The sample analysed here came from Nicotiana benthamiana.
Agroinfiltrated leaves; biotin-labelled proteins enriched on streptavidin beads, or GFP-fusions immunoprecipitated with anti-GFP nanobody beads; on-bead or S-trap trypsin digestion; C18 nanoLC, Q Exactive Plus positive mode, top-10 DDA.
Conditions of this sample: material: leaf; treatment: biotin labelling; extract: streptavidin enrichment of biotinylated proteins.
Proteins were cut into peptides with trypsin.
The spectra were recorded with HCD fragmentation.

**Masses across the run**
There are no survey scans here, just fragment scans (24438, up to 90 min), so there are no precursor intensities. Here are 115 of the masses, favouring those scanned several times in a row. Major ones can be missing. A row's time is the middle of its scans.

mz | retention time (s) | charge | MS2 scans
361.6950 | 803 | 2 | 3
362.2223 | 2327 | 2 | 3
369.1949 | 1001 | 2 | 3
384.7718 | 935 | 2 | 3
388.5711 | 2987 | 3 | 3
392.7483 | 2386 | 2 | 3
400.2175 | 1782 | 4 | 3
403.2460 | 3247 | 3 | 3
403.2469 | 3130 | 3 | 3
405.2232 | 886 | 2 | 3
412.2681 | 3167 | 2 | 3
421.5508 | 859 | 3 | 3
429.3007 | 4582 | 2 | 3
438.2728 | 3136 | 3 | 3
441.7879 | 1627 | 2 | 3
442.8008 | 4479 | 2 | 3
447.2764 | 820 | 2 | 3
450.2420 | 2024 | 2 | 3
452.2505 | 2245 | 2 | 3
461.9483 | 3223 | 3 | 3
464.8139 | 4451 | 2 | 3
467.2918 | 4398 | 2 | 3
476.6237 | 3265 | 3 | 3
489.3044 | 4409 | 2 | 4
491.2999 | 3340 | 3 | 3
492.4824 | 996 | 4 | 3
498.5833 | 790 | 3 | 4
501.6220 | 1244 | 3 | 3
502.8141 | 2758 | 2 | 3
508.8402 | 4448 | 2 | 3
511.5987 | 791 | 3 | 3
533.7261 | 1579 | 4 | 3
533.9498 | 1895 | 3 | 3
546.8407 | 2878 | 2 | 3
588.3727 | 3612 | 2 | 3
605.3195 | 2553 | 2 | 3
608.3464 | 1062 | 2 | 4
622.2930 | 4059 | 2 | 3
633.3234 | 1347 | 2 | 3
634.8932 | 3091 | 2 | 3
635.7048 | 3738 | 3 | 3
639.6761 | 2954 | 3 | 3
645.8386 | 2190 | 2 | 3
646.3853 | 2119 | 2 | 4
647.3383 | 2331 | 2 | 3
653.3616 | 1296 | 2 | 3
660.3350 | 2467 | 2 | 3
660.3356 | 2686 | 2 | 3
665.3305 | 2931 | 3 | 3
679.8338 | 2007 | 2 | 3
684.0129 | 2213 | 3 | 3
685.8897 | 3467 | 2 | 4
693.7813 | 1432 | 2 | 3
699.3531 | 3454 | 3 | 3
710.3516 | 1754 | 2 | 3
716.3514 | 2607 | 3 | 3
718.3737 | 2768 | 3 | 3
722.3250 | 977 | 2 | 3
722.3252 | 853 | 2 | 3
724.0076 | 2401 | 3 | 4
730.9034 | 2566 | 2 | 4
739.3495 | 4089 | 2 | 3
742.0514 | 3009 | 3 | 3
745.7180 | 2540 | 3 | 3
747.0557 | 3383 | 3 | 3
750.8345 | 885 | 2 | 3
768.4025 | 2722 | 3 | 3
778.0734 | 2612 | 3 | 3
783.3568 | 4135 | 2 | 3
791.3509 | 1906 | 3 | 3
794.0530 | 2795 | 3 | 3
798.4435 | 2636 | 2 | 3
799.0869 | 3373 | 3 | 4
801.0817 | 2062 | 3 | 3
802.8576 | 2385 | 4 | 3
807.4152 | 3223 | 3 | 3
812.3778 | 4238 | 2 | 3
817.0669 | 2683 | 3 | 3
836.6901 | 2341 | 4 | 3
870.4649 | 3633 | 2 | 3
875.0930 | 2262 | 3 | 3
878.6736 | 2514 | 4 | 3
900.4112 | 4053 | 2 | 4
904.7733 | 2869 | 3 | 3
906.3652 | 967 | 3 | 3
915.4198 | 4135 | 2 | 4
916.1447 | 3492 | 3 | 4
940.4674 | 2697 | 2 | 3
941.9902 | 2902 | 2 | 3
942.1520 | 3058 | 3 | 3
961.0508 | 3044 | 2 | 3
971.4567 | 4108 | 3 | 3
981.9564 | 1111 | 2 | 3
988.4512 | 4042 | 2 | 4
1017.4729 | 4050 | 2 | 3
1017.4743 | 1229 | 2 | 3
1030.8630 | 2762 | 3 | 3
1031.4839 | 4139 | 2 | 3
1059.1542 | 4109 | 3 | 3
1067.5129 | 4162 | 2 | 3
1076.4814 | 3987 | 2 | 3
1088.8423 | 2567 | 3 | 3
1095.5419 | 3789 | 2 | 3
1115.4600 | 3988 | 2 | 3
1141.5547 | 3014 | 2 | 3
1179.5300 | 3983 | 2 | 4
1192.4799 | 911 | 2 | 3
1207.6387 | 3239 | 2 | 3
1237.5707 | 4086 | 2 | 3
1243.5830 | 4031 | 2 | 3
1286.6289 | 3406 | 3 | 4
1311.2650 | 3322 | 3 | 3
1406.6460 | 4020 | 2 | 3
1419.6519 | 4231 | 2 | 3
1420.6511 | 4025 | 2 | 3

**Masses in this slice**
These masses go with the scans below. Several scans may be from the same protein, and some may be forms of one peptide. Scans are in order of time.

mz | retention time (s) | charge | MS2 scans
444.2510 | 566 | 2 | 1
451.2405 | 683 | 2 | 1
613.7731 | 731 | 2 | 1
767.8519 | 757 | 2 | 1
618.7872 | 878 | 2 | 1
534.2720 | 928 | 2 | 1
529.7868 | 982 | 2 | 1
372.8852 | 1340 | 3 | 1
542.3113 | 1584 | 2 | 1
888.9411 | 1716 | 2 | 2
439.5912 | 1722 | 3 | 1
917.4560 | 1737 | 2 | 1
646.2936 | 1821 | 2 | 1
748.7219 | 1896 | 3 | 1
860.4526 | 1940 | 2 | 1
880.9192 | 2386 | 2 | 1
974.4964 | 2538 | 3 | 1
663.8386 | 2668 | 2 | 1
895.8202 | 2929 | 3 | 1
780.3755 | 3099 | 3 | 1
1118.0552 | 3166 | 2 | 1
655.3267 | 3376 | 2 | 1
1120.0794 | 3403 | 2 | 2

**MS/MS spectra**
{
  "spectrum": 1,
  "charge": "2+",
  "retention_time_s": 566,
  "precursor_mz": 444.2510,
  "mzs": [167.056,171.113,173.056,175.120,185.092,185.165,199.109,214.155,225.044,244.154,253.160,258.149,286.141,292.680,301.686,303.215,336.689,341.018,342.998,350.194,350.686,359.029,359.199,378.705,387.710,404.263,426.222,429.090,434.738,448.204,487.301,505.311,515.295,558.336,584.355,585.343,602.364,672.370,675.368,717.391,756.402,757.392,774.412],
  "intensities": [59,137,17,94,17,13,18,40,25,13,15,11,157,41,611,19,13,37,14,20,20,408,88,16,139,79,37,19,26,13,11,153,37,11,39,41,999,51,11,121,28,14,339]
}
Fragment annotation: 175.120 -> y1, 303.215 -> y2, 404.263 -> y3, 505.311 -> y4, 253.160 -> y4++, 602.364 -> y5, 301.686 -> y5++, 717.391 -> y6, 359.199 -> y6++, 774.412 -> y7, 387.710 -> y7++, 171.113 -> b2, 286.141 -> b3, 487.301 -> y4-H2O, 244.154 -> y4-H2O++, 584.355 -> y5-H2O, 585.343 -> y5-NH3, 292.680 -> y5-H2O++, 350.194 -> y6-H2O++, 350.686 -> y6-NH3++, 756.402 -> y7-H2O, 757.392 -> y7-NH3, 378.705 -> y7-H2O++, 173.056 -> GD internal, 199.109 -> PT internal
Possible identities:
- LGDPTTKR | 99%

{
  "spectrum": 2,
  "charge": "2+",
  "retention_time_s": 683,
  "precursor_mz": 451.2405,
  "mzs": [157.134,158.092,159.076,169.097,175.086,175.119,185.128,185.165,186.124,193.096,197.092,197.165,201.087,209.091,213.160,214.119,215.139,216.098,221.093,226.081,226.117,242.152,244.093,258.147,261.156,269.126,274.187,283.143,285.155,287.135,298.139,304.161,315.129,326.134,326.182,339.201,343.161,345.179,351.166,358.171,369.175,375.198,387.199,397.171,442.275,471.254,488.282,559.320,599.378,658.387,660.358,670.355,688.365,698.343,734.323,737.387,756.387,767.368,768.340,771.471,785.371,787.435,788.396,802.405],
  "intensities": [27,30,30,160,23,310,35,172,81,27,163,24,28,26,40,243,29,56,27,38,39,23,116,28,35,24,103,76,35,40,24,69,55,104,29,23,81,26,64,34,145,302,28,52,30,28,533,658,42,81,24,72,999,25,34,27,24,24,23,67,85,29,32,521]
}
Fragment annotation: 175.119 -> y1, 304.161 -> y2, 375.198 -> y3, 488.282 -> y4, 559.320 -> y5, 688.365 -> y6, 802.405 -> y7, 214.119 -> b2, 343.161 -> b3, 158.092 -> y1-NH3, 287.135 -> y2-NH3, 358.171 -> y3-NH3, 471.254 -> y4-NH3, 670.355 -> y6-H2O, 785.371 -> y7-NH3, 197.092 -> b2-NH3, 326.134 -> b3-NH3, 397.171 -> b4-NH3, 186.124 -> a2, 157.134 -> AL-CO internal, 185.128 -> AL internal, 201.087 -> EA internal, 216.098 -> NE-CO internal, 226.081 -> NE-H2O internal, 244.093 -> NE internal, 315.129 -> NEA internal
Possible identities:
- VNEALAER | 99%

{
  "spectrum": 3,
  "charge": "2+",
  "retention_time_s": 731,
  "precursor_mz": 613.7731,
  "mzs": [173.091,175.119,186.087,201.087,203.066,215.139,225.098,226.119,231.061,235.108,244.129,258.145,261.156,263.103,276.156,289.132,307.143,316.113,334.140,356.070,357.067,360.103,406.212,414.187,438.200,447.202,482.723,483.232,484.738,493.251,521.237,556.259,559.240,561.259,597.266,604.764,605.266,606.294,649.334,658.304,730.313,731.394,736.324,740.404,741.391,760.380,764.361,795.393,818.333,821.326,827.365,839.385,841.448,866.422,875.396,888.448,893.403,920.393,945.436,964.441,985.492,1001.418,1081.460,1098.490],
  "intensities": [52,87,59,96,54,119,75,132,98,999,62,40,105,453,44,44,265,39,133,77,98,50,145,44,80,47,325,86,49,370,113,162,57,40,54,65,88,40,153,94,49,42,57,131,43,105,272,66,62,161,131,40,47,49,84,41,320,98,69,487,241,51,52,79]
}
Fragment annotation: no assignments
Possible identities: not identified

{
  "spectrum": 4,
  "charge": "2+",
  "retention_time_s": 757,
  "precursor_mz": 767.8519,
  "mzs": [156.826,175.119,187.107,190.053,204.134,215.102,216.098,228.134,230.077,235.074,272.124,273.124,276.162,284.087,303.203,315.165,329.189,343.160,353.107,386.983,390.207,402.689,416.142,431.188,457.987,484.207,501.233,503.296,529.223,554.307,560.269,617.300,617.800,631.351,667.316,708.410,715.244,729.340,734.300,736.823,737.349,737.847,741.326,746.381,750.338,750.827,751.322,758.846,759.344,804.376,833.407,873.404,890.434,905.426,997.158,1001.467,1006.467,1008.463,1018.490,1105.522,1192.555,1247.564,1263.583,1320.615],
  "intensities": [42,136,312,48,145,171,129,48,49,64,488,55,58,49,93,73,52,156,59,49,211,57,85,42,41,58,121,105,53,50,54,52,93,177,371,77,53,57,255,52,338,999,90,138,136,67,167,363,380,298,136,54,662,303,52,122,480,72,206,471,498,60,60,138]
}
Fragment annotation: 175.119 -> y1, 276.162 -> y2, 390.207 -> y3, 503.296 -> y4, 631.351 -> y5, 746.381 -> y6, 833.407 -> y7, 890.434 -> y8, 1018.490 -> y9, 1105.522 -> y10, 1192.555 -> y11, 1263.583 -> y12, 1320.615 -> y13, 215.102 -> b2, 272.124 -> b3, 343.160 -> b4, 729.340 -> y6-NH3, 873.404 -> y8-NH3, 1001.467 -> y9-NH3, 501.233 -> y9-NH3++, 187.107 -> a2, 315.165 -> a4, 758.846 -> p-H2O++, 759.344 -> p-NH3++, 216.098 -> SQ internal, 228.134 -> IN internal
Possible identities:
- DVGASSQGSDQINTR | 90%

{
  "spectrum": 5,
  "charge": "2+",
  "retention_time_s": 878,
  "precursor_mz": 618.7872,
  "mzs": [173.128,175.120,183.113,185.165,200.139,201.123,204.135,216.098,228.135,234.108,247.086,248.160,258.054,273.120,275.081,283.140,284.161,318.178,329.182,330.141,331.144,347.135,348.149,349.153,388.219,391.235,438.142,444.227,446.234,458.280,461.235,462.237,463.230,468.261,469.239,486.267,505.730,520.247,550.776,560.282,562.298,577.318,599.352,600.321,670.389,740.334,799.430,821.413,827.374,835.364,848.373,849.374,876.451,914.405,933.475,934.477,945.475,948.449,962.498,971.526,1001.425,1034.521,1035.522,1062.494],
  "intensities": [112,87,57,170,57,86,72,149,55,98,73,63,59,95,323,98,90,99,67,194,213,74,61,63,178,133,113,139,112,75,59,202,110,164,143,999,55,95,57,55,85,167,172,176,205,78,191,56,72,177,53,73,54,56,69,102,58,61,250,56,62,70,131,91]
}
Fragment annotation: 204.135 -> y2, 318.178 -> y3, 486.267 -> y5, 599.352 -> y6, 670.389 -> y7, 799.430 -> y8, 962.498 -> y9, 275.081 -> b2, 438.142 -> b3, 469.239 -> y5-NH3, 945.475 -> y9-NH3, 258.054 -> b2-NH3, 247.086 -> a2, 283.140 -> PAN internal
Possible identities:
- NC[Carbamidomethyl]YEALPANGK | 99%
Apparently also in the isolation window: VTTGEM[Oxidation]LVGPSK (2+), giving 201.123 -> b2, 388.219 -> y4, 876.451 -> y8, 933.475 -> y9, 1034.521 -> y10

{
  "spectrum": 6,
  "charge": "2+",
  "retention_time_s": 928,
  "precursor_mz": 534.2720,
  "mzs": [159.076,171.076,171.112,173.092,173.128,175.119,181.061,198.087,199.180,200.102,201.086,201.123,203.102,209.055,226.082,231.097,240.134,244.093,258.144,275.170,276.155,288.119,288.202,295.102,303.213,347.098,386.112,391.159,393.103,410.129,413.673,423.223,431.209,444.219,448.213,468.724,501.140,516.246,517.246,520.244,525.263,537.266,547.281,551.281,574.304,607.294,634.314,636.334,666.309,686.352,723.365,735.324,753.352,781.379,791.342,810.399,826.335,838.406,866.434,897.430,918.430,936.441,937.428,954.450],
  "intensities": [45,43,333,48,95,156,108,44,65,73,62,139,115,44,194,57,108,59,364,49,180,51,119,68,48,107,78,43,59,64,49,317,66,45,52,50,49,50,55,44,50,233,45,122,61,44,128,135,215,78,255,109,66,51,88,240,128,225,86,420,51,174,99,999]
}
Fragment annotation: 276.155 -> y2, 423.223 -> y3, 537.266 -> y4, 636.334 -> y5, 723.365 -> y6, 810.399 -> y7, 897.430 -> y8, 954.450 -> y9, 171.112 -> b2, 258.144 -> b3, 520.244 -> y4-NH3, 936.441 -> y9-H2O, 937.428 -> y9-NH3, 468.724 -> y9-H2O++, 240.134 -> b3-H2O, 525.263 -> p-H2O++, 391.159 -> NFE internal
Possible identities:
- IGSSSVNFEK | 99%

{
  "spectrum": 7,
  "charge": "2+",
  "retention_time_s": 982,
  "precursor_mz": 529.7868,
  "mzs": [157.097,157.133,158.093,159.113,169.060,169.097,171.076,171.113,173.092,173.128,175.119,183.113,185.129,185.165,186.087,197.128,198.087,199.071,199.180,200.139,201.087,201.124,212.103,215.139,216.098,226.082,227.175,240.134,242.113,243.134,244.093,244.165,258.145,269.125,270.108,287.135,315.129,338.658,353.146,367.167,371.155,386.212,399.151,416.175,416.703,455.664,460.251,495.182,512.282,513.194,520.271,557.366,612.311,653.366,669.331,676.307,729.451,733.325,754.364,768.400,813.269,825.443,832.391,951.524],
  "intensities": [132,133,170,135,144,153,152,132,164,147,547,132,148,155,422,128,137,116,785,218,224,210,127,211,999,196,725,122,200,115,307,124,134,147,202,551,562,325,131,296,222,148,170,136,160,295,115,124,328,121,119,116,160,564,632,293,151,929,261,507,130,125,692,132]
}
Fragment annotation: 175.119 -> y1, 676.307 -> y5, 338.658 -> y5++, 733.325 -> y6, 367.167 -> y6++, 832.391 -> y7, 416.703 -> y7++, 227.175 -> b2, 158.093 -> y1-NH3, 287.135 -> y2-NH3, 612.311 -> y5-CH4SO, 669.331 -> y6-CH4SO, 768.400 -> y7-CH4SO, 199.180 -> a2
Possible identities:
- LLVGPQM[Oxidation]ER | 95%

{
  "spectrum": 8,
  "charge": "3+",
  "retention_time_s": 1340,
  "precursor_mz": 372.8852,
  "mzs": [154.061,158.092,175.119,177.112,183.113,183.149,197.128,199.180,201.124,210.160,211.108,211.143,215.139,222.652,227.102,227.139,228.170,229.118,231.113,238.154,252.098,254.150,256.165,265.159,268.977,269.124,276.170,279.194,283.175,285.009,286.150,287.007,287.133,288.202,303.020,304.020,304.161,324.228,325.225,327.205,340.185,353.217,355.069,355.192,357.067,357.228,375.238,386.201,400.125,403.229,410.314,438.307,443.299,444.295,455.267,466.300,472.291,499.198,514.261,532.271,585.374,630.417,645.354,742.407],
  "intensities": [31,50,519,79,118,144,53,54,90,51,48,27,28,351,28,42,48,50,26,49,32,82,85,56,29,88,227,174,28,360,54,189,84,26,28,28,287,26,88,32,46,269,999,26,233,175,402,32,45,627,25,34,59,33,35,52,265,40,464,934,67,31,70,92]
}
Fragment annotation: 175.119 -> y1, 304.161 -> y2, 403.229 -> y3, 532.271 -> y4, 645.354 -> y5, 742.407 -> y6, 276.170 -> b2, 375.238 -> b3, 472.291 -> b4, 585.374 -> b5, 158.092 -> y1-NH3, 286.150 -> y2-H2O, 287.133 -> y2-NH3, 386.201 -> y3-NH3, 514.261 -> y4-H2O, 357.228 -> b3-H2O, 455.267 -> b4-NH3, 444.295 -> a4, 183.149 -> PI-CO internal, 197.128 -> VP internal, 201.124 -> EV-CO internal, 211.108 -> EV-H2O internal, 211.143 -> PI internal, 228.170 -> KV internal, 229.118 -> EV internal, 325.225 -> KVP internal, 340.185 -> PIE internal, 438.307 -> KVPI internal
Possible identities:
- FKVPIEVER | 99%

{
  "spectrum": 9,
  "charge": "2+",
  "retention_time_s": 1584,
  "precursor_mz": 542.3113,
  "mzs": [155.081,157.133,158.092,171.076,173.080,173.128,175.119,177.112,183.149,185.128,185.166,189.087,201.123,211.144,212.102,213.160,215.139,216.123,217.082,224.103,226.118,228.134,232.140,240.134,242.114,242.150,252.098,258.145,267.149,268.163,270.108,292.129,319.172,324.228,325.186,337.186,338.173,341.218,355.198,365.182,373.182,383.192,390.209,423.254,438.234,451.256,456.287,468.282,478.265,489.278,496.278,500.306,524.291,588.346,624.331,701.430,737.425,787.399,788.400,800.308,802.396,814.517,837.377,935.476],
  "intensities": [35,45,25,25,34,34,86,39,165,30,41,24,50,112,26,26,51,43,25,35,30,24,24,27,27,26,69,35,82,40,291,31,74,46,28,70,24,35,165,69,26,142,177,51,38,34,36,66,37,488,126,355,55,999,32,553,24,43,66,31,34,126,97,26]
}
Fragment annotation: 175.119 -> y1, 232.140 -> y2, 319.172 -> y3, 390.209 -> y4, 489.278 -> y5, 588.346 -> y6, 701.430 -> y7, 814.517 -> y8, 456.287 -> y9++, 270.108 -> b3, 383.192 -> b4, 496.278 -> b5, 158.092 -> y1-NH3, 373.182 -> y4-NH3, 252.098 -> b3-H2O, 365.182 -> b4-H2O, 478.265 -> b5-H2O, 242.114 -> a3, 355.198 -> a4, 468.282 -> a5, 155.081 -> GP internal, 183.149 -> PL-CO internal, 185.166 -> LV-CO internal, 211.144 -> PL internal, 213.160 -> LV internal, 240.134 -> VAS-H2O internal, 258.145 -> VAS internal, 268.163 -> GPL internal, 324.228 -> PLL internal
Possible identities:
- DGPLLVVASGR | 99%

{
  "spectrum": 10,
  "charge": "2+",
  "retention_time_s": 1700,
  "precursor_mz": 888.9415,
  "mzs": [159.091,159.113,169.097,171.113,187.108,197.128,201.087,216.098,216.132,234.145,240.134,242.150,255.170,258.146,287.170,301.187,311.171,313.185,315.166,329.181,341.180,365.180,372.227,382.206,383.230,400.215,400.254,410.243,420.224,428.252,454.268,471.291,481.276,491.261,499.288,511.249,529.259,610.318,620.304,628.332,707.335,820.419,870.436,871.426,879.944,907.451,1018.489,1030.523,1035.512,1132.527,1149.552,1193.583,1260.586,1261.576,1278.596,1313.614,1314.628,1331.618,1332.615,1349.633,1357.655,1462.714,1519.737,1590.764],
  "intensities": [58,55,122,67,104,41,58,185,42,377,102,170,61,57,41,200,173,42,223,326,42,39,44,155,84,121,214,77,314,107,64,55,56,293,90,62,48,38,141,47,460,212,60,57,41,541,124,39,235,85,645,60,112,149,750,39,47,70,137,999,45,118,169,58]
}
Fragment annotation: 234.145 -> y2, 420.224 -> y3, 491.261 -> y4, 620.304 -> y5, 707.335 -> y6, 820.419 -> y7, 907.451 -> y8, 1035.512 -> y9, 1149.552 -> y10, 1278.596 -> y11, 1349.633 -> y12, 1462.714 -> y13, 1519.737 -> y14, 1590.764 -> y15, 187.108 -> b2, 258.146 -> b3, 315.166 -> b4, 428.252 -> b5, 499.288 -> b6, 628.332 -> b7, 870.436 -> b9, 1357.655 -> b14, 216.132 -> y2-H2O, 1018.489 -> y9-NH3, 1132.527 -> y10-NH3, 1260.586 -> y11-H2O, 1261.576 -> y11-NH3, 1331.618 -> y12-H2O, 1332.615 -> y12-NH3, 169.097 -> b2-H2O, 240.134 -> b3-H2O, 410.243 -> b5-H2O, 481.276 -> b6-H2O, 610.318 -> b7-H2O, 159.113 -> a2, 287.170 -> a4, 400.254 -> a5, 471.291 -> a6, 879.944 -> p-H2O++, 171.113 -> GL internal, 201.087 -> AE internal, 216.098 -> QS internal, 242.150 -> AGL internal, 311.171 -> QSL-H2O internal, 313.185 -> AGLA internal, 329.181 -> QSL internal, 159.091 -> immonium W
Possible identities:
- VSAGLAENQSLSEAWSK | 99%

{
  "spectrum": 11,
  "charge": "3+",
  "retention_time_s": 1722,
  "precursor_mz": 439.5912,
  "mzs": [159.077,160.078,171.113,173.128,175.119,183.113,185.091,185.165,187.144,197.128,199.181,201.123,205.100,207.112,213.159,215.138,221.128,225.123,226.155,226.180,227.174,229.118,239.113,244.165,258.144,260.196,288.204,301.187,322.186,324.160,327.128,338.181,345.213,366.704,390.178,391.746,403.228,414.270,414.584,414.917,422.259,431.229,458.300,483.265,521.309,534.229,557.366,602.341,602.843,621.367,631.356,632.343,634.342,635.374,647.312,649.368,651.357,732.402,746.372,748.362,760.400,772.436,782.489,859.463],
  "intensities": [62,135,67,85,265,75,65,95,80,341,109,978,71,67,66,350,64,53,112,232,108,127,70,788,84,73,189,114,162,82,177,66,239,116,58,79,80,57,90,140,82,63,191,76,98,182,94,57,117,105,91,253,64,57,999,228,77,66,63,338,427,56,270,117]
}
Fragment annotation: 244.165 -> y2, 345.213 -> y3, 458.300 -> y4, 557.366 -> y5, 602.341 -> y10++, 229.118 -> b2, 647.312 -> b5, 324.160 -> b5++, 760.400 -> b6, 859.463 -> b7, 226.155 -> y2-H2O, 201.123 -> a2, 732.402 -> a6, 534.229 -> DRFD internal
Possible identities:
- LDRFDLVITPK | 99%

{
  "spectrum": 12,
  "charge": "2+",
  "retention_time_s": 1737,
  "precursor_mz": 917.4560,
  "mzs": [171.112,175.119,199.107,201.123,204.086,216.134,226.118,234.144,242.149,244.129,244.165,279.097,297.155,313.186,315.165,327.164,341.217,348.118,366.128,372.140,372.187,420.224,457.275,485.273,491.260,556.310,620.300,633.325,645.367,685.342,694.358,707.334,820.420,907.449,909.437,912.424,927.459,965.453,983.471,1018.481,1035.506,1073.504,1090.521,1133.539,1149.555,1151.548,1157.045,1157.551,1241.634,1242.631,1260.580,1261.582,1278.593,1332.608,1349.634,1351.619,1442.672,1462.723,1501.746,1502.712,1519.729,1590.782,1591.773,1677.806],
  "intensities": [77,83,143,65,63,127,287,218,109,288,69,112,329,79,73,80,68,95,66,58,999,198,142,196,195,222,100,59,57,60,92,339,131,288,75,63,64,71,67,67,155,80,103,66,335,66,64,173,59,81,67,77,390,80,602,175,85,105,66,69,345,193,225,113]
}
Relative to scan 10, the neutral mass is about 57.03 Da heavier. Recurring here: that scan's y8, y9, y10, y11, y12, y13, y14 and y15. Shifted by that mass: scan 10's b2 to 244.129, b4 to 372.187, b5 to 485.273, b6 to 556.310, b9 to 927.459.
Fragment annotation: 234.144 -> y2, 420.224 -> y3, 491.260 -> y4, 620.300 -> y5, 707.334 -> y6, 820.420 -> y7, 907.449 -> y8, 1035.506 -> y9, 1149.555 -> y10, 1278.593 -> y11, 1349.634 -> y12, 1462.723 -> y13, 1519.729 -> y14, 1590.782 -> y15, 1677.806 -> y16, 244.129 -> b2, 315.165 -> b3, 372.187 -> b4, 485.273 -> b5, 556.310 -> b6, 685.342 -> b7, 927.459 -> b9, 1018.481 -> y9-NH3, 1260.580 -> y11-H2O, 1261.582 -> y11-NH3, 1332.608 -> y12-NH3, 1501.746 -> y14-H2O, 1502.712 -> y14-NH3, 226.118 -> b2-H2O, 297.155 -> b3-H2O, 909.437 -> b9-H2O, 216.134 -> a2, 457.275 -> a5, 171.112 -> GL internal, 201.123 -> SL internal, 242.149 -> AGL internal, 313.186 -> AGLA internal, 1591.773 -> y15 13C
Possible identities:
- [Carbamidomethyl]-VSAGLAENQSLSEAWSK | 85%

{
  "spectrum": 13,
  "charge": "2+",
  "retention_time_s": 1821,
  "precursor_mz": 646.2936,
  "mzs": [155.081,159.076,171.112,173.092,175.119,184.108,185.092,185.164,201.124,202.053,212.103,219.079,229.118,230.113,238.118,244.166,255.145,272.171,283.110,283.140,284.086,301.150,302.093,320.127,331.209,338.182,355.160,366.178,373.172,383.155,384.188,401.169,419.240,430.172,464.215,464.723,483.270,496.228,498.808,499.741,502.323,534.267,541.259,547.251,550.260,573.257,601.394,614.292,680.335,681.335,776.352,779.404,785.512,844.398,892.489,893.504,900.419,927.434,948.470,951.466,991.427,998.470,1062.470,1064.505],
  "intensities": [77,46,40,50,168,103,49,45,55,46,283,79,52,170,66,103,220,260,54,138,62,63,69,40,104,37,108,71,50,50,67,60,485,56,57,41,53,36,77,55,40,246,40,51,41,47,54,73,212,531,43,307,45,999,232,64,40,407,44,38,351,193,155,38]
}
Fragment annotation: 175.119 -> y1, 272.171 -> y2, 419.240 -> y3, 534.267 -> y4, 681.335 -> y5, 844.398 -> y6, 991.427 -> y7, 1062.470 -> y8, 230.113 -> b3, 301.150 -> b4, 255.145 -> y2-NH3, 927.434 -> y7-CH4SO, 998.470 -> y8-CH4SO, 573.257 -> y9-H2O++, 212.103 -> b3-H2O, 283.140 -> b4-H2O, 384.188 -> b5-CH4SO, 430.172 -> b5-H2O, 547.251 -> b6-CH4SO, 614.292 -> p-CH4SO++, 155.081 -> TA-H2O internal, 159.076 -> GT internal, 173.092 -> TA internal, 219.079 -> AM[Oxidation] internal, 320.127 -> TAM[Oxidation] internal
Possible identities:
- AGTAM[Oxidation]YFDFPR | 99%

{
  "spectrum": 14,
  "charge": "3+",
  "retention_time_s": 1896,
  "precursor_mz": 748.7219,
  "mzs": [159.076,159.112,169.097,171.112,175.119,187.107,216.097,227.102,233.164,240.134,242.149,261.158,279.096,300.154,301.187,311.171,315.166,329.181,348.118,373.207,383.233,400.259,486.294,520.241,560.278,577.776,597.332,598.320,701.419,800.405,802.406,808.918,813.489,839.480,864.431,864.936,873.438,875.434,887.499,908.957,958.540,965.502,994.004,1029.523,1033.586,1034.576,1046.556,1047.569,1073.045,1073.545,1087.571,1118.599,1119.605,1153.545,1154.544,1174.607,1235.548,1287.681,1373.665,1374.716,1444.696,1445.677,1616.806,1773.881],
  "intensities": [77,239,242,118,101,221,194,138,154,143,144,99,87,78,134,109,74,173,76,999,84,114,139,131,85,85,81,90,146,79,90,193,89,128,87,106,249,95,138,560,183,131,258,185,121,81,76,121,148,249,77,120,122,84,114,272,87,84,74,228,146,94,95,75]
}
Compared with scan 10, the neutral mass is about 467.28 Da heavier. Shared peaks include that scan's b2 and b4. Shifted by that mass: that scan's y2 to 701.419 (y6 here), y3 to 887.499 (y7 here), y4 to 958.540 (y8 here), y5 to 1087.571 (y9 here), y6 to 1174.607 (y10 here).
Fragment annotation: 373.207 -> y3, 486.294 -> y4, 701.419 -> y6, 887.499 -> y7, 958.540 -> y8, 1087.571 -> y9, 1174.607 -> y10, 1287.681 -> y11, 1374.716 -> y12, 1616.806 -> y14, 808.918 -> y14++, 873.438 -> y15++, 908.957 -> y16++, 965.502 -> y17++, 994.004 -> y18++, 1029.523 -> y19++, 1073.045 -> y20++, 187.107 -> b2, 315.166 -> b4, 800.405 -> y14-NH3++, 864.431 -> y15-H2O++, 864.936 -> y15-NH3++, 169.097 -> b2-H2O, 240.134 -> b3-H2O, 159.112 -> a2, 159.076 -> SA internal, 171.112 -> GL internal, 216.097 -> QS internal, 227.102 -> PE internal, 242.149 -> AGL internal, 311.171 -> QSL-H2O internal, 329.181 -> QSL internal, 1073.545 -> y20++ 13C
Possible identities:
- VSAGLAENQSLSEAWSKIPEK | 99%

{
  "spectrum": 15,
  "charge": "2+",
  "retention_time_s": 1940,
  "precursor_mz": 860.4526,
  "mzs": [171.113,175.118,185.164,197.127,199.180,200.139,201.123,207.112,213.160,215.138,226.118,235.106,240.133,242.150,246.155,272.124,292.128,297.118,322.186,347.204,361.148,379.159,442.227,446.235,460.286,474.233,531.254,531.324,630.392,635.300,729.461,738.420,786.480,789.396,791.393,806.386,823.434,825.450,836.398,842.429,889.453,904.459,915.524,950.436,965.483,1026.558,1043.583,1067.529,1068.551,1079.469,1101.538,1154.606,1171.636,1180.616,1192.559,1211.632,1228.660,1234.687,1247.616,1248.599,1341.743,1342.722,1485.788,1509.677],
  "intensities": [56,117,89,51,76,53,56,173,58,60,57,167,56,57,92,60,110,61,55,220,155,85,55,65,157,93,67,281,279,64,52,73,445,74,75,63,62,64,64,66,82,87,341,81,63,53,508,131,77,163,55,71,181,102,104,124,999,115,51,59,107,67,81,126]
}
Fragment annotation: 175.118 -> y1, 246.155 -> y2, 347.204 -> y3, 460.286 -> y4, 531.324 -> y5, 630.392 -> y6, 729.461 -> y7, 786.480 -> y8, 915.524 -> y9, 1043.583 -> y10, 1171.636 -> y11, 1228.660 -> y12, 1341.743 -> y13, 1485.788 -> y15, 235.106 -> b2, 292.128 -> b3, 379.159 -> b4, 1026.558 -> y10-NH3, 1154.606 -> y11-NH3, 1211.632 -> y12-NH3, 361.148 -> b4-H2O, 474.233 -> b5-H2O, 531.254 -> b6-H2O, 207.112 -> a2, 171.113 -> LG internal, 197.127 -> LT-H2O internal, 201.123 -> SL internal, 215.138 -> LT internal
Possible identities:
- SFGSLGQQEGVVALTAR | 99%

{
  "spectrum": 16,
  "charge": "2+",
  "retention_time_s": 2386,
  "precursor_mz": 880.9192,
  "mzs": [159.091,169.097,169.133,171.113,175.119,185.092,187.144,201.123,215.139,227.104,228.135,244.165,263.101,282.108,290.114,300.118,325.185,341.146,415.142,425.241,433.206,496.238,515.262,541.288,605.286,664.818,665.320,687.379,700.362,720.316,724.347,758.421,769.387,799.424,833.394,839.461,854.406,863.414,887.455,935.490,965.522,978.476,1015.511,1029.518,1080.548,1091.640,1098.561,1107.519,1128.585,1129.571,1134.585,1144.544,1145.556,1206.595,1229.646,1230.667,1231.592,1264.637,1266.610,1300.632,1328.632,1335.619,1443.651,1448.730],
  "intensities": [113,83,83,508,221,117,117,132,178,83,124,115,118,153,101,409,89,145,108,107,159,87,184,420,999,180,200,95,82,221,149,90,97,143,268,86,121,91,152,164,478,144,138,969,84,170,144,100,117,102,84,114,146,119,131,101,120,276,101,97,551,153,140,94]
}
Fragment annotation: 175.119 -> y1, 605.286 -> y4, 720.316 -> y5, 833.394 -> y6, 1029.518 -> y8, 515.262 -> y8++, 1144.544 -> y9, 1231.592 -> y10, 1328.632 -> y11, 664.818 -> y11++, 1443.651 -> y12, 171.113 -> b2, 433.206 -> b4, 541.288 -> y4-CH4SO, 965.522 -> y8-CH4SO, 1080.548 -> y9-CH4SO, 1264.637 -> y11-CH4SO, 185.092 -> PS internal, 263.101 -> FD internal, 282.108 -> DPS-H2O internal, 300.118 -> DPS internal, 425.241 -> DPVL internal, 496.238 -> PSDPV internal, 159.091 -> immonium W, 665.320 -> y11++ 13C, 1145.556 -> y9 13C
Possible identities:
- AVFDPSDPVLDPM[Oxidation]WR | 70%
- AVFDPSDPVLDPMW[Oxidation]R | 25%
These differ only in where the modification sits.

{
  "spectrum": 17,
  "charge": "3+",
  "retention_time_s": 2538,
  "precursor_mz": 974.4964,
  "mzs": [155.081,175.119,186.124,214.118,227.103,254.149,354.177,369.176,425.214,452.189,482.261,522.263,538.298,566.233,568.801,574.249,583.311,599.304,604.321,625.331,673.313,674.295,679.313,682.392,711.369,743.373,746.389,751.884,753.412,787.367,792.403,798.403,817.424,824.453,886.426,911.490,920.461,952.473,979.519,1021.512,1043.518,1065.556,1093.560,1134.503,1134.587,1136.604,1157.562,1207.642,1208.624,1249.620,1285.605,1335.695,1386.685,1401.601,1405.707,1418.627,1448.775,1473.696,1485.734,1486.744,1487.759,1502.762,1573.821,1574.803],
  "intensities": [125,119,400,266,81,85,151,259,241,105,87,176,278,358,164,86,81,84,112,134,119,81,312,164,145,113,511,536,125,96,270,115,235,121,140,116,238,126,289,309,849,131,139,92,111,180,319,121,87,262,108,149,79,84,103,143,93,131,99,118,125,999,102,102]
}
Fragment annotation: 175.119 -> y1, 746.389 -> y6, 817.424 -> y7, 1043.518 -> y9, 522.263 -> y9++, 1157.562 -> y10, 1473.696 -> y13, 354.177 -> b5, 425.214 -> b6, 538.298 -> b7, 625.331 -> b8, 952.473 -> b11, 1065.556 -> b12, 1136.604 -> b13, 1207.642 -> b14, 1335.695 -> b15, 1448.775 -> b16, 682.392 -> y6-CH4SO, 979.519 -> y9-CH4SO, 1093.560 -> y10-CH4SO, 583.311 -> PSE[Methyl]LAA internal
Possible identities:
- AGPGAAISPSE[Methyl]LAAQLSTQNPEAPVM[Oxidation]LDR | 85%

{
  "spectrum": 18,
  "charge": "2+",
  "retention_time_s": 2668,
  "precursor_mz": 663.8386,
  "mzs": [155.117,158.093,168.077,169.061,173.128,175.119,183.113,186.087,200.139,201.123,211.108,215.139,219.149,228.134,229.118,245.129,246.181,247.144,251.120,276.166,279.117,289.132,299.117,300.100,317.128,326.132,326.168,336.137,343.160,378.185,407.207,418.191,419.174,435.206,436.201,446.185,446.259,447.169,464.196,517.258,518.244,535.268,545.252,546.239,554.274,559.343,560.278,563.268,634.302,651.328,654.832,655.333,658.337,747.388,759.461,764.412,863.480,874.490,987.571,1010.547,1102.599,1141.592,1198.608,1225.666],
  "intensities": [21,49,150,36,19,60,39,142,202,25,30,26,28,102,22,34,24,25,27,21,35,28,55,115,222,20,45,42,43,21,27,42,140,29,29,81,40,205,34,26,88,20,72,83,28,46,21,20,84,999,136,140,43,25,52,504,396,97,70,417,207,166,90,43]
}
Fragment annotation: 175.119 -> y1, 276.166 -> y2, 407.207 -> y3, 554.274 -> y4, 651.328 -> y5, 326.168 -> y5++, 764.412 -> y6, 863.480 -> y7, 1010.547 -> y8, 1141.592 -> y9, 1198.608 -> y10, 186.087 -> b2, 317.128 -> b3, 464.196 -> b4, 563.268 -> b5, 634.302 -> y5-NH3, 747.388 -> y6-NH3, 168.077 -> b2-H2O, 169.061 -> b2-NH3, 299.117 -> b3-H2O, 300.100 -> b3-NH3, 446.185 -> b4-H2O, 447.169 -> b4-NH3, 545.252 -> b5-H2O, 546.239 -> b5-NH3, 658.337 -> b6-H2O, 158.093 -> a2, 289.132 -> a3, 436.201 -> a4, 535.268 -> a5, 654.832 -> p-H2O++, 219.149 -> FV-CO internal, 245.129 -> PF internal, 247.144 -> FV internal, 251.120 -> MF-CO internal, 279.117 -> MF internal, 336.137 -> GMF internal, 378.185 -> MFV internal, 435.206 -> GMFV internal, 655.333 -> p-H2O++ 13C
Possible identities:
- QGMFVIPFMTR | 99%

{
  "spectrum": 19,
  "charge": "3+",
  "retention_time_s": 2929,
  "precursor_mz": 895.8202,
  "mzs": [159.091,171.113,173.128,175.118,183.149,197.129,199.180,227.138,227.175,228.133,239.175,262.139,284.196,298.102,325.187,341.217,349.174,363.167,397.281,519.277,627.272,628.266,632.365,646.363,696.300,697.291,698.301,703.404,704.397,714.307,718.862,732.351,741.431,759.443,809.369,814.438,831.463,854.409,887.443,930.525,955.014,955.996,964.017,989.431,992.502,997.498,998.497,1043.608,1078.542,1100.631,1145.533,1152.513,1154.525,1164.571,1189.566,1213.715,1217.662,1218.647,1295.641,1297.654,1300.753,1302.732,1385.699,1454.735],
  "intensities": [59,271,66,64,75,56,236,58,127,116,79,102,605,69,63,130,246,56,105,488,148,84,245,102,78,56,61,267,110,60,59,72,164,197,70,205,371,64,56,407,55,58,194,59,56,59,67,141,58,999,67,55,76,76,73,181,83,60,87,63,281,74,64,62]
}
Fragment annotation: 262.139 -> y2, 349.174 -> y3, 519.277 -> y5, 632.365 -> y6, 703.404 -> y7, 831.463 -> y8, 930.525 -> y9, 1043.608 -> y10, 1100.631 -> y11, 1213.715 -> y12, 1300.753 -> y13, 964.017 -> y19++, 171.113 -> b2, 284.196 -> b3, 397.281 -> b4, 759.443 -> b8, 1385.699 -> b14, 814.438 -> y8-NH3, 955.014 -> y19-H2O++, 741.431 -> b8-H2O, 1454.735 -> b15-H2O, 199.180 -> II-CO internal, 227.175 -> II internal, 228.133 -> VQ internal, 341.217 -> LVQ internal, 363.167 -> GTGF internal, 627.272 -> PASENQ internal
Possible identities:
- AVIIGTGFPASENQSIGLVQALGLSDK | 99%

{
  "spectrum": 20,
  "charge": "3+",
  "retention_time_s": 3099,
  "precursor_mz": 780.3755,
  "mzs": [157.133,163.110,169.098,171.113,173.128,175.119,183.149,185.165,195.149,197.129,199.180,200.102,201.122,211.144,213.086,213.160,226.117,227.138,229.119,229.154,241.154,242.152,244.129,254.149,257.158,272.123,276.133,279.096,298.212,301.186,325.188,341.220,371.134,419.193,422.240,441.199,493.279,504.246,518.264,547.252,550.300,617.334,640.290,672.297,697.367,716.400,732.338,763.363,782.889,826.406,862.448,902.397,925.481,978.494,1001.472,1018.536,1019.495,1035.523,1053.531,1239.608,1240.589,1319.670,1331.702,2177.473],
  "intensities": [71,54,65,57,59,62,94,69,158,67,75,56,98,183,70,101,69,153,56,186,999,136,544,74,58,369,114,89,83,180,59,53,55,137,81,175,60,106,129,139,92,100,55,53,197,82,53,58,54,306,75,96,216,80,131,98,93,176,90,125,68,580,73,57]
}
Fragment annotation: 422.240 -> y3, 493.279 -> y4, 550.300 -> y5, 697.367 -> y6, 826.406 -> y7, 925.481 -> y8, 1053.531 -> y9, 1239.608 -> y11, 782.889 -> y14++, 272.123 -> b2, 419.193 -> b3, 547.252 -> b5, 1035.523 -> y9-H2O, 518.264 -> y9-H2O++, 244.129 -> a2, 242.152 -> AGI internal, 276.133 -> FAG internal, 441.199 -> IDPD internal, 504.246 -> QVEF internal, 640.290 -> PDLDAQ internal
Possible identities:
- [Carbamidomethyl]-DVFAGIDPDLDAQVEFGAFQK | 70%

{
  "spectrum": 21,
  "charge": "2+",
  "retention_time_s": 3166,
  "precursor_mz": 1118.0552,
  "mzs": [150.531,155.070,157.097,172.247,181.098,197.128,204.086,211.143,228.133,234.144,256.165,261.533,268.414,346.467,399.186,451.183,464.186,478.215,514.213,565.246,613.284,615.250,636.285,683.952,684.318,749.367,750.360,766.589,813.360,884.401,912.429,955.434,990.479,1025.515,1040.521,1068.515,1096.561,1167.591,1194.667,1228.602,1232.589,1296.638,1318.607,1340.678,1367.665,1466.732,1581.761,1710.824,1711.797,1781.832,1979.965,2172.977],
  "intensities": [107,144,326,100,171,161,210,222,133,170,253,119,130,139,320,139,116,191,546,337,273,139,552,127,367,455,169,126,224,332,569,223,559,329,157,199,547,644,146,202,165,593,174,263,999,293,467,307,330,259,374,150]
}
Fragment annotation: 234.144 -> y2, 478.215 -> y4, 565.246 -> y5, 636.285 -> y6, 749.367 -> y7, 912.429 -> y8, 1025.515 -> y9, 1096.561 -> y10, 1167.591 -> y11, 1296.638 -> y12, 1367.665 -> y13, 1466.732 -> y14, 1581.761 -> y15, 1710.824 -> y16, 1781.832 -> y17, 1979.965 -> y19, 990.479 -> y19++, 157.097 -> b2, 256.165 -> b3, 1068.515 -> b11, 1040.521 -> a11, 197.128 -> VP internal, 399.186 -> PTAE internal, 514.213 -> PTAED internal, 613.284 -> PTAEDV internal
Possible identities:
- GVVPTAEDVAEAALYLASDESK | 99%

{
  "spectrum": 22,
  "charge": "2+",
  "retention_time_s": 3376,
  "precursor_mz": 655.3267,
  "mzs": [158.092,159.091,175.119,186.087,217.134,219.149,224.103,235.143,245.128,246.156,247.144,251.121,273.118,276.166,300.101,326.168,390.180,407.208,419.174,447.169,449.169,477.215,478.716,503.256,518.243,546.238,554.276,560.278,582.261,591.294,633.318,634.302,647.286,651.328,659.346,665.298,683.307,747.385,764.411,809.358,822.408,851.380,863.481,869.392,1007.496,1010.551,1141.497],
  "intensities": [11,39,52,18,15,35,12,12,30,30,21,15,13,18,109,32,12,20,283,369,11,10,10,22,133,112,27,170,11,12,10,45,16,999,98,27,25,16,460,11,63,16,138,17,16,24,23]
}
Against scan 18, the neutral mass is about 17.02 Da lighter. Recurring here: that scan's y2, y3, y4, y5, y5++, y6, y7 and y8. Shifted by that mass: that scan's b3 to 300.101, b4 to 447.169, b5 to 546.238.
Fragment annotation: 175.119 -> y1, 276.166 -> y2, 407.208 -> y3, 554.276 -> y4, 651.328 -> y5, 326.168 -> y5++, 764.411 -> y6, 863.481 -> y7, 1010.551 -> y8, 300.101 -> b3, 447.169 -> b4, 546.238 -> b5, 158.092 -> y1-NH3, 390.180 -> y3-NH3, 633.318 -> y5-H2O, 634.302 -> y5-NH3, 747.385 -> y6-NH3, 591.294 -> y10-NH3++, 419.174 -> a4, 518.243 -> a5, 217.134 -> PF-CO internal, 219.149 -> FV-CO internal, 245.128 -> PF internal, 247.144 -> FV internal, 477.215 -> PFMT internal
Possible identities:
- [Gln->pyro-Glu]-QGMFVIPFMTR | 99%
Apparently also in the isolation window: NAHSATTWSGQYVGGAEAR (3+), giving 186.087 -> b2, 246.156 -> y2, 503.256 -> y5, 560.278 -> y6, 582.261 -> b6, 659.346 -> y7, 683.307 -> b7, 822.408 -> y8, 869.392 -> b8, 1007.496 -> y10, 1141.497 -> b11

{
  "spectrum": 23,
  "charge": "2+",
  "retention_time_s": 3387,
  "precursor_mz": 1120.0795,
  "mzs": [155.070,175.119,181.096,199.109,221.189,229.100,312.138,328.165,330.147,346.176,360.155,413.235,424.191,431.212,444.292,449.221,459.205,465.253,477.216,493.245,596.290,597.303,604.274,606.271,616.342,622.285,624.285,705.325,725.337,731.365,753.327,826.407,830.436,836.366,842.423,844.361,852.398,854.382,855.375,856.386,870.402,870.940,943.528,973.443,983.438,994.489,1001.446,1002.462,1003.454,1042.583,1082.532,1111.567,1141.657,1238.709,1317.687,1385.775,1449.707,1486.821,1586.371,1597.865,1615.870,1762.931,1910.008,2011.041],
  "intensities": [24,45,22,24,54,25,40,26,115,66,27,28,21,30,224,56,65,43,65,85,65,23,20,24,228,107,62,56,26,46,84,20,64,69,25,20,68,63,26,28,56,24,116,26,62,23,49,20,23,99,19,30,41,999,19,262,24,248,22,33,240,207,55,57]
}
Fragment annotation: 175.119 -> y1, 444.292 -> y4, 616.342 -> y6, 731.365 -> y7, 830.436 -> y8, 943.528 -> y9, 1042.583 -> y10, 1141.657 -> y11, 1238.709 -> y12, 1385.775 -> y13, 1486.821 -> y14, 1615.870 -> y15, 1762.931 -> y16, 1910.008 -> y17, 2011.041 -> y18, 229.100 -> b2, 330.147 -> b3, 477.216 -> b4, 624.285 -> b5, 753.327 -> b6, 854.382 -> b7, 1001.446 -> b8, 1597.865 -> y15-H2O, 312.138 -> b3-H2O, 459.205 -> b4-H2O, 606.271 -> b5-H2O, 836.366 -> b7-H2O, 983.438 -> b8-H2O, 449.221 -> a4, 596.290 -> a5, 973.443 -> a8, 1111.567 -> p-NH3++, 181.096 -> PT-H2O internal, 199.109 -> PT internal, 328.165 -> PTF-H2O internal, 346.176 -> PTF internal, 493.245 -> PTFF internal, 622.285 -> PTFFE internal
Possible identities:
- MPTFFETFPVVLVDGDGIVR | 99%

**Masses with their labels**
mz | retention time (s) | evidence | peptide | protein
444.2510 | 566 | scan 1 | LGDPTTKR | psbB
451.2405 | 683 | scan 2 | VNEALAER | Mitochondrial fission protein ELM1 (A0A1U7XZD8)
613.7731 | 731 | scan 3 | not assigned | -
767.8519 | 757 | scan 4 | DVGASSQGSDQINTR | Phosphoinositide phosphatase SAC9 isoform X1 (A0AC58RSZ8)
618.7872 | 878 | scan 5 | NC[Carbamidomethyl]YEALPANGK | OMT I-b
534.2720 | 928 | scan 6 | IGSSSVNFEK | Phosphoinositide phosphatase SAC9 isoform X1 (A0AC58RSZ8)
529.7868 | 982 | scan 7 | LLVGPQM[Oxidation]ER | a variant or close relative of Phosphoinositide phosphatase SAC9 isoform X1 (A0AC58RSZ8)
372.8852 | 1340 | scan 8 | FKVPIEVER | Phosphoinositide phosphatase SAC9 isoform X1 (A0AC58RSZ8)
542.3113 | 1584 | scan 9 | DGPLLVVASGR | Mitochondrial fission protein ELM1 (A0A1U7XZD8)
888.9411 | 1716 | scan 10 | VSAGLAENQSLSEAWSK | psbB
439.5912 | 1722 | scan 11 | LDRFDLVITPK | Mitochondrial fission protein ELM1 (A0A1U7XZD8)
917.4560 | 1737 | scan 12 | [Carbamidomethyl]-VSAGLAENQSLSEAWSK | psbB
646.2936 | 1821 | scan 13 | AGTAM[Oxidation]YFDFPR | Phosphoinositide phosphatase SAC9 isoform X1 (A0AC58RSZ8)
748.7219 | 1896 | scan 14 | VSAGLAENQSLSEAWSKIPEK | psbB
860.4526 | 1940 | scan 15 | SFGSLGQQEGVVALTAR | Phosphoinositide phosphatase SAC9 isoform X1 (A0AC58RSZ8)
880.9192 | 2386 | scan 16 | AVFDPSDPVLDPM[Oxidation]WR (site uncertain) | psbB
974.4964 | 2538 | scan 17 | AGPGAAISPSE[Methyl]LAAQLSTQNPEAPVM[Oxidation]LDR | a variant or close relative of OMT I-b
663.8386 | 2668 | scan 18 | QGMFVIPFMTR | psbB
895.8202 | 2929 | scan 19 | AVIIGTGFPASENQSIGLVQALGLSDK | Mitochondrial fission protein ELM1 (A0A1U7XZD8)
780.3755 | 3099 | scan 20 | [Carbamidomethyl]-DVFAGIDPDLDAQVEFGAFQK (uncertain) | psbB, if the peptide is right
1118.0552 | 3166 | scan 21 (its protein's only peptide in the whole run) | GVVPTAEDVAEAALYLASDESK | Secoisolariciresinol dehydrogenase-like (A0A1U7W1Q3) (rests on one peptide)
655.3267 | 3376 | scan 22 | [Gln->pyro-Glu]-QGMFVIPFMTR | psbB
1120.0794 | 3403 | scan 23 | MPTFFETFPVVLVDGDGIVR | psbB

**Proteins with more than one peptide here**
- Scans 1, 10, 12, 14, 16, 18, 22 and 23: 6 peptides of Photosystem II CP47 reaction center protein (psbB, Q3C1K3, Nicotiana sylvestris). These scans cover residues 43-68, 288-308, 359-378 and 498-505 of its 508 residues. Scan 20 may belong here too.
- Scans 2, 9, 11 and 19: 4 peptides of Mitochondrial fission protein ELM1 (LOC104241769, A0A1U7XZD8, Nicotiana sylvestris). These scans cover residues 34-60, 142-152, 181-191 and 412-419 of its 425 residues.
- Scans 4, 6, 7, 8, 13 and 15: 6 peptides of Phosphoinositide phosphatase SAC9 isoform X1 (LOC107817952, A0AC58RSZ8, Nicotiana tabacum) or of its close relatives.
- Scans 5 and 17: 2 peptides of Catechol O-methyltransferase (OMT I-b, Q04065, Nicotiana tabacum) or of its close relatives.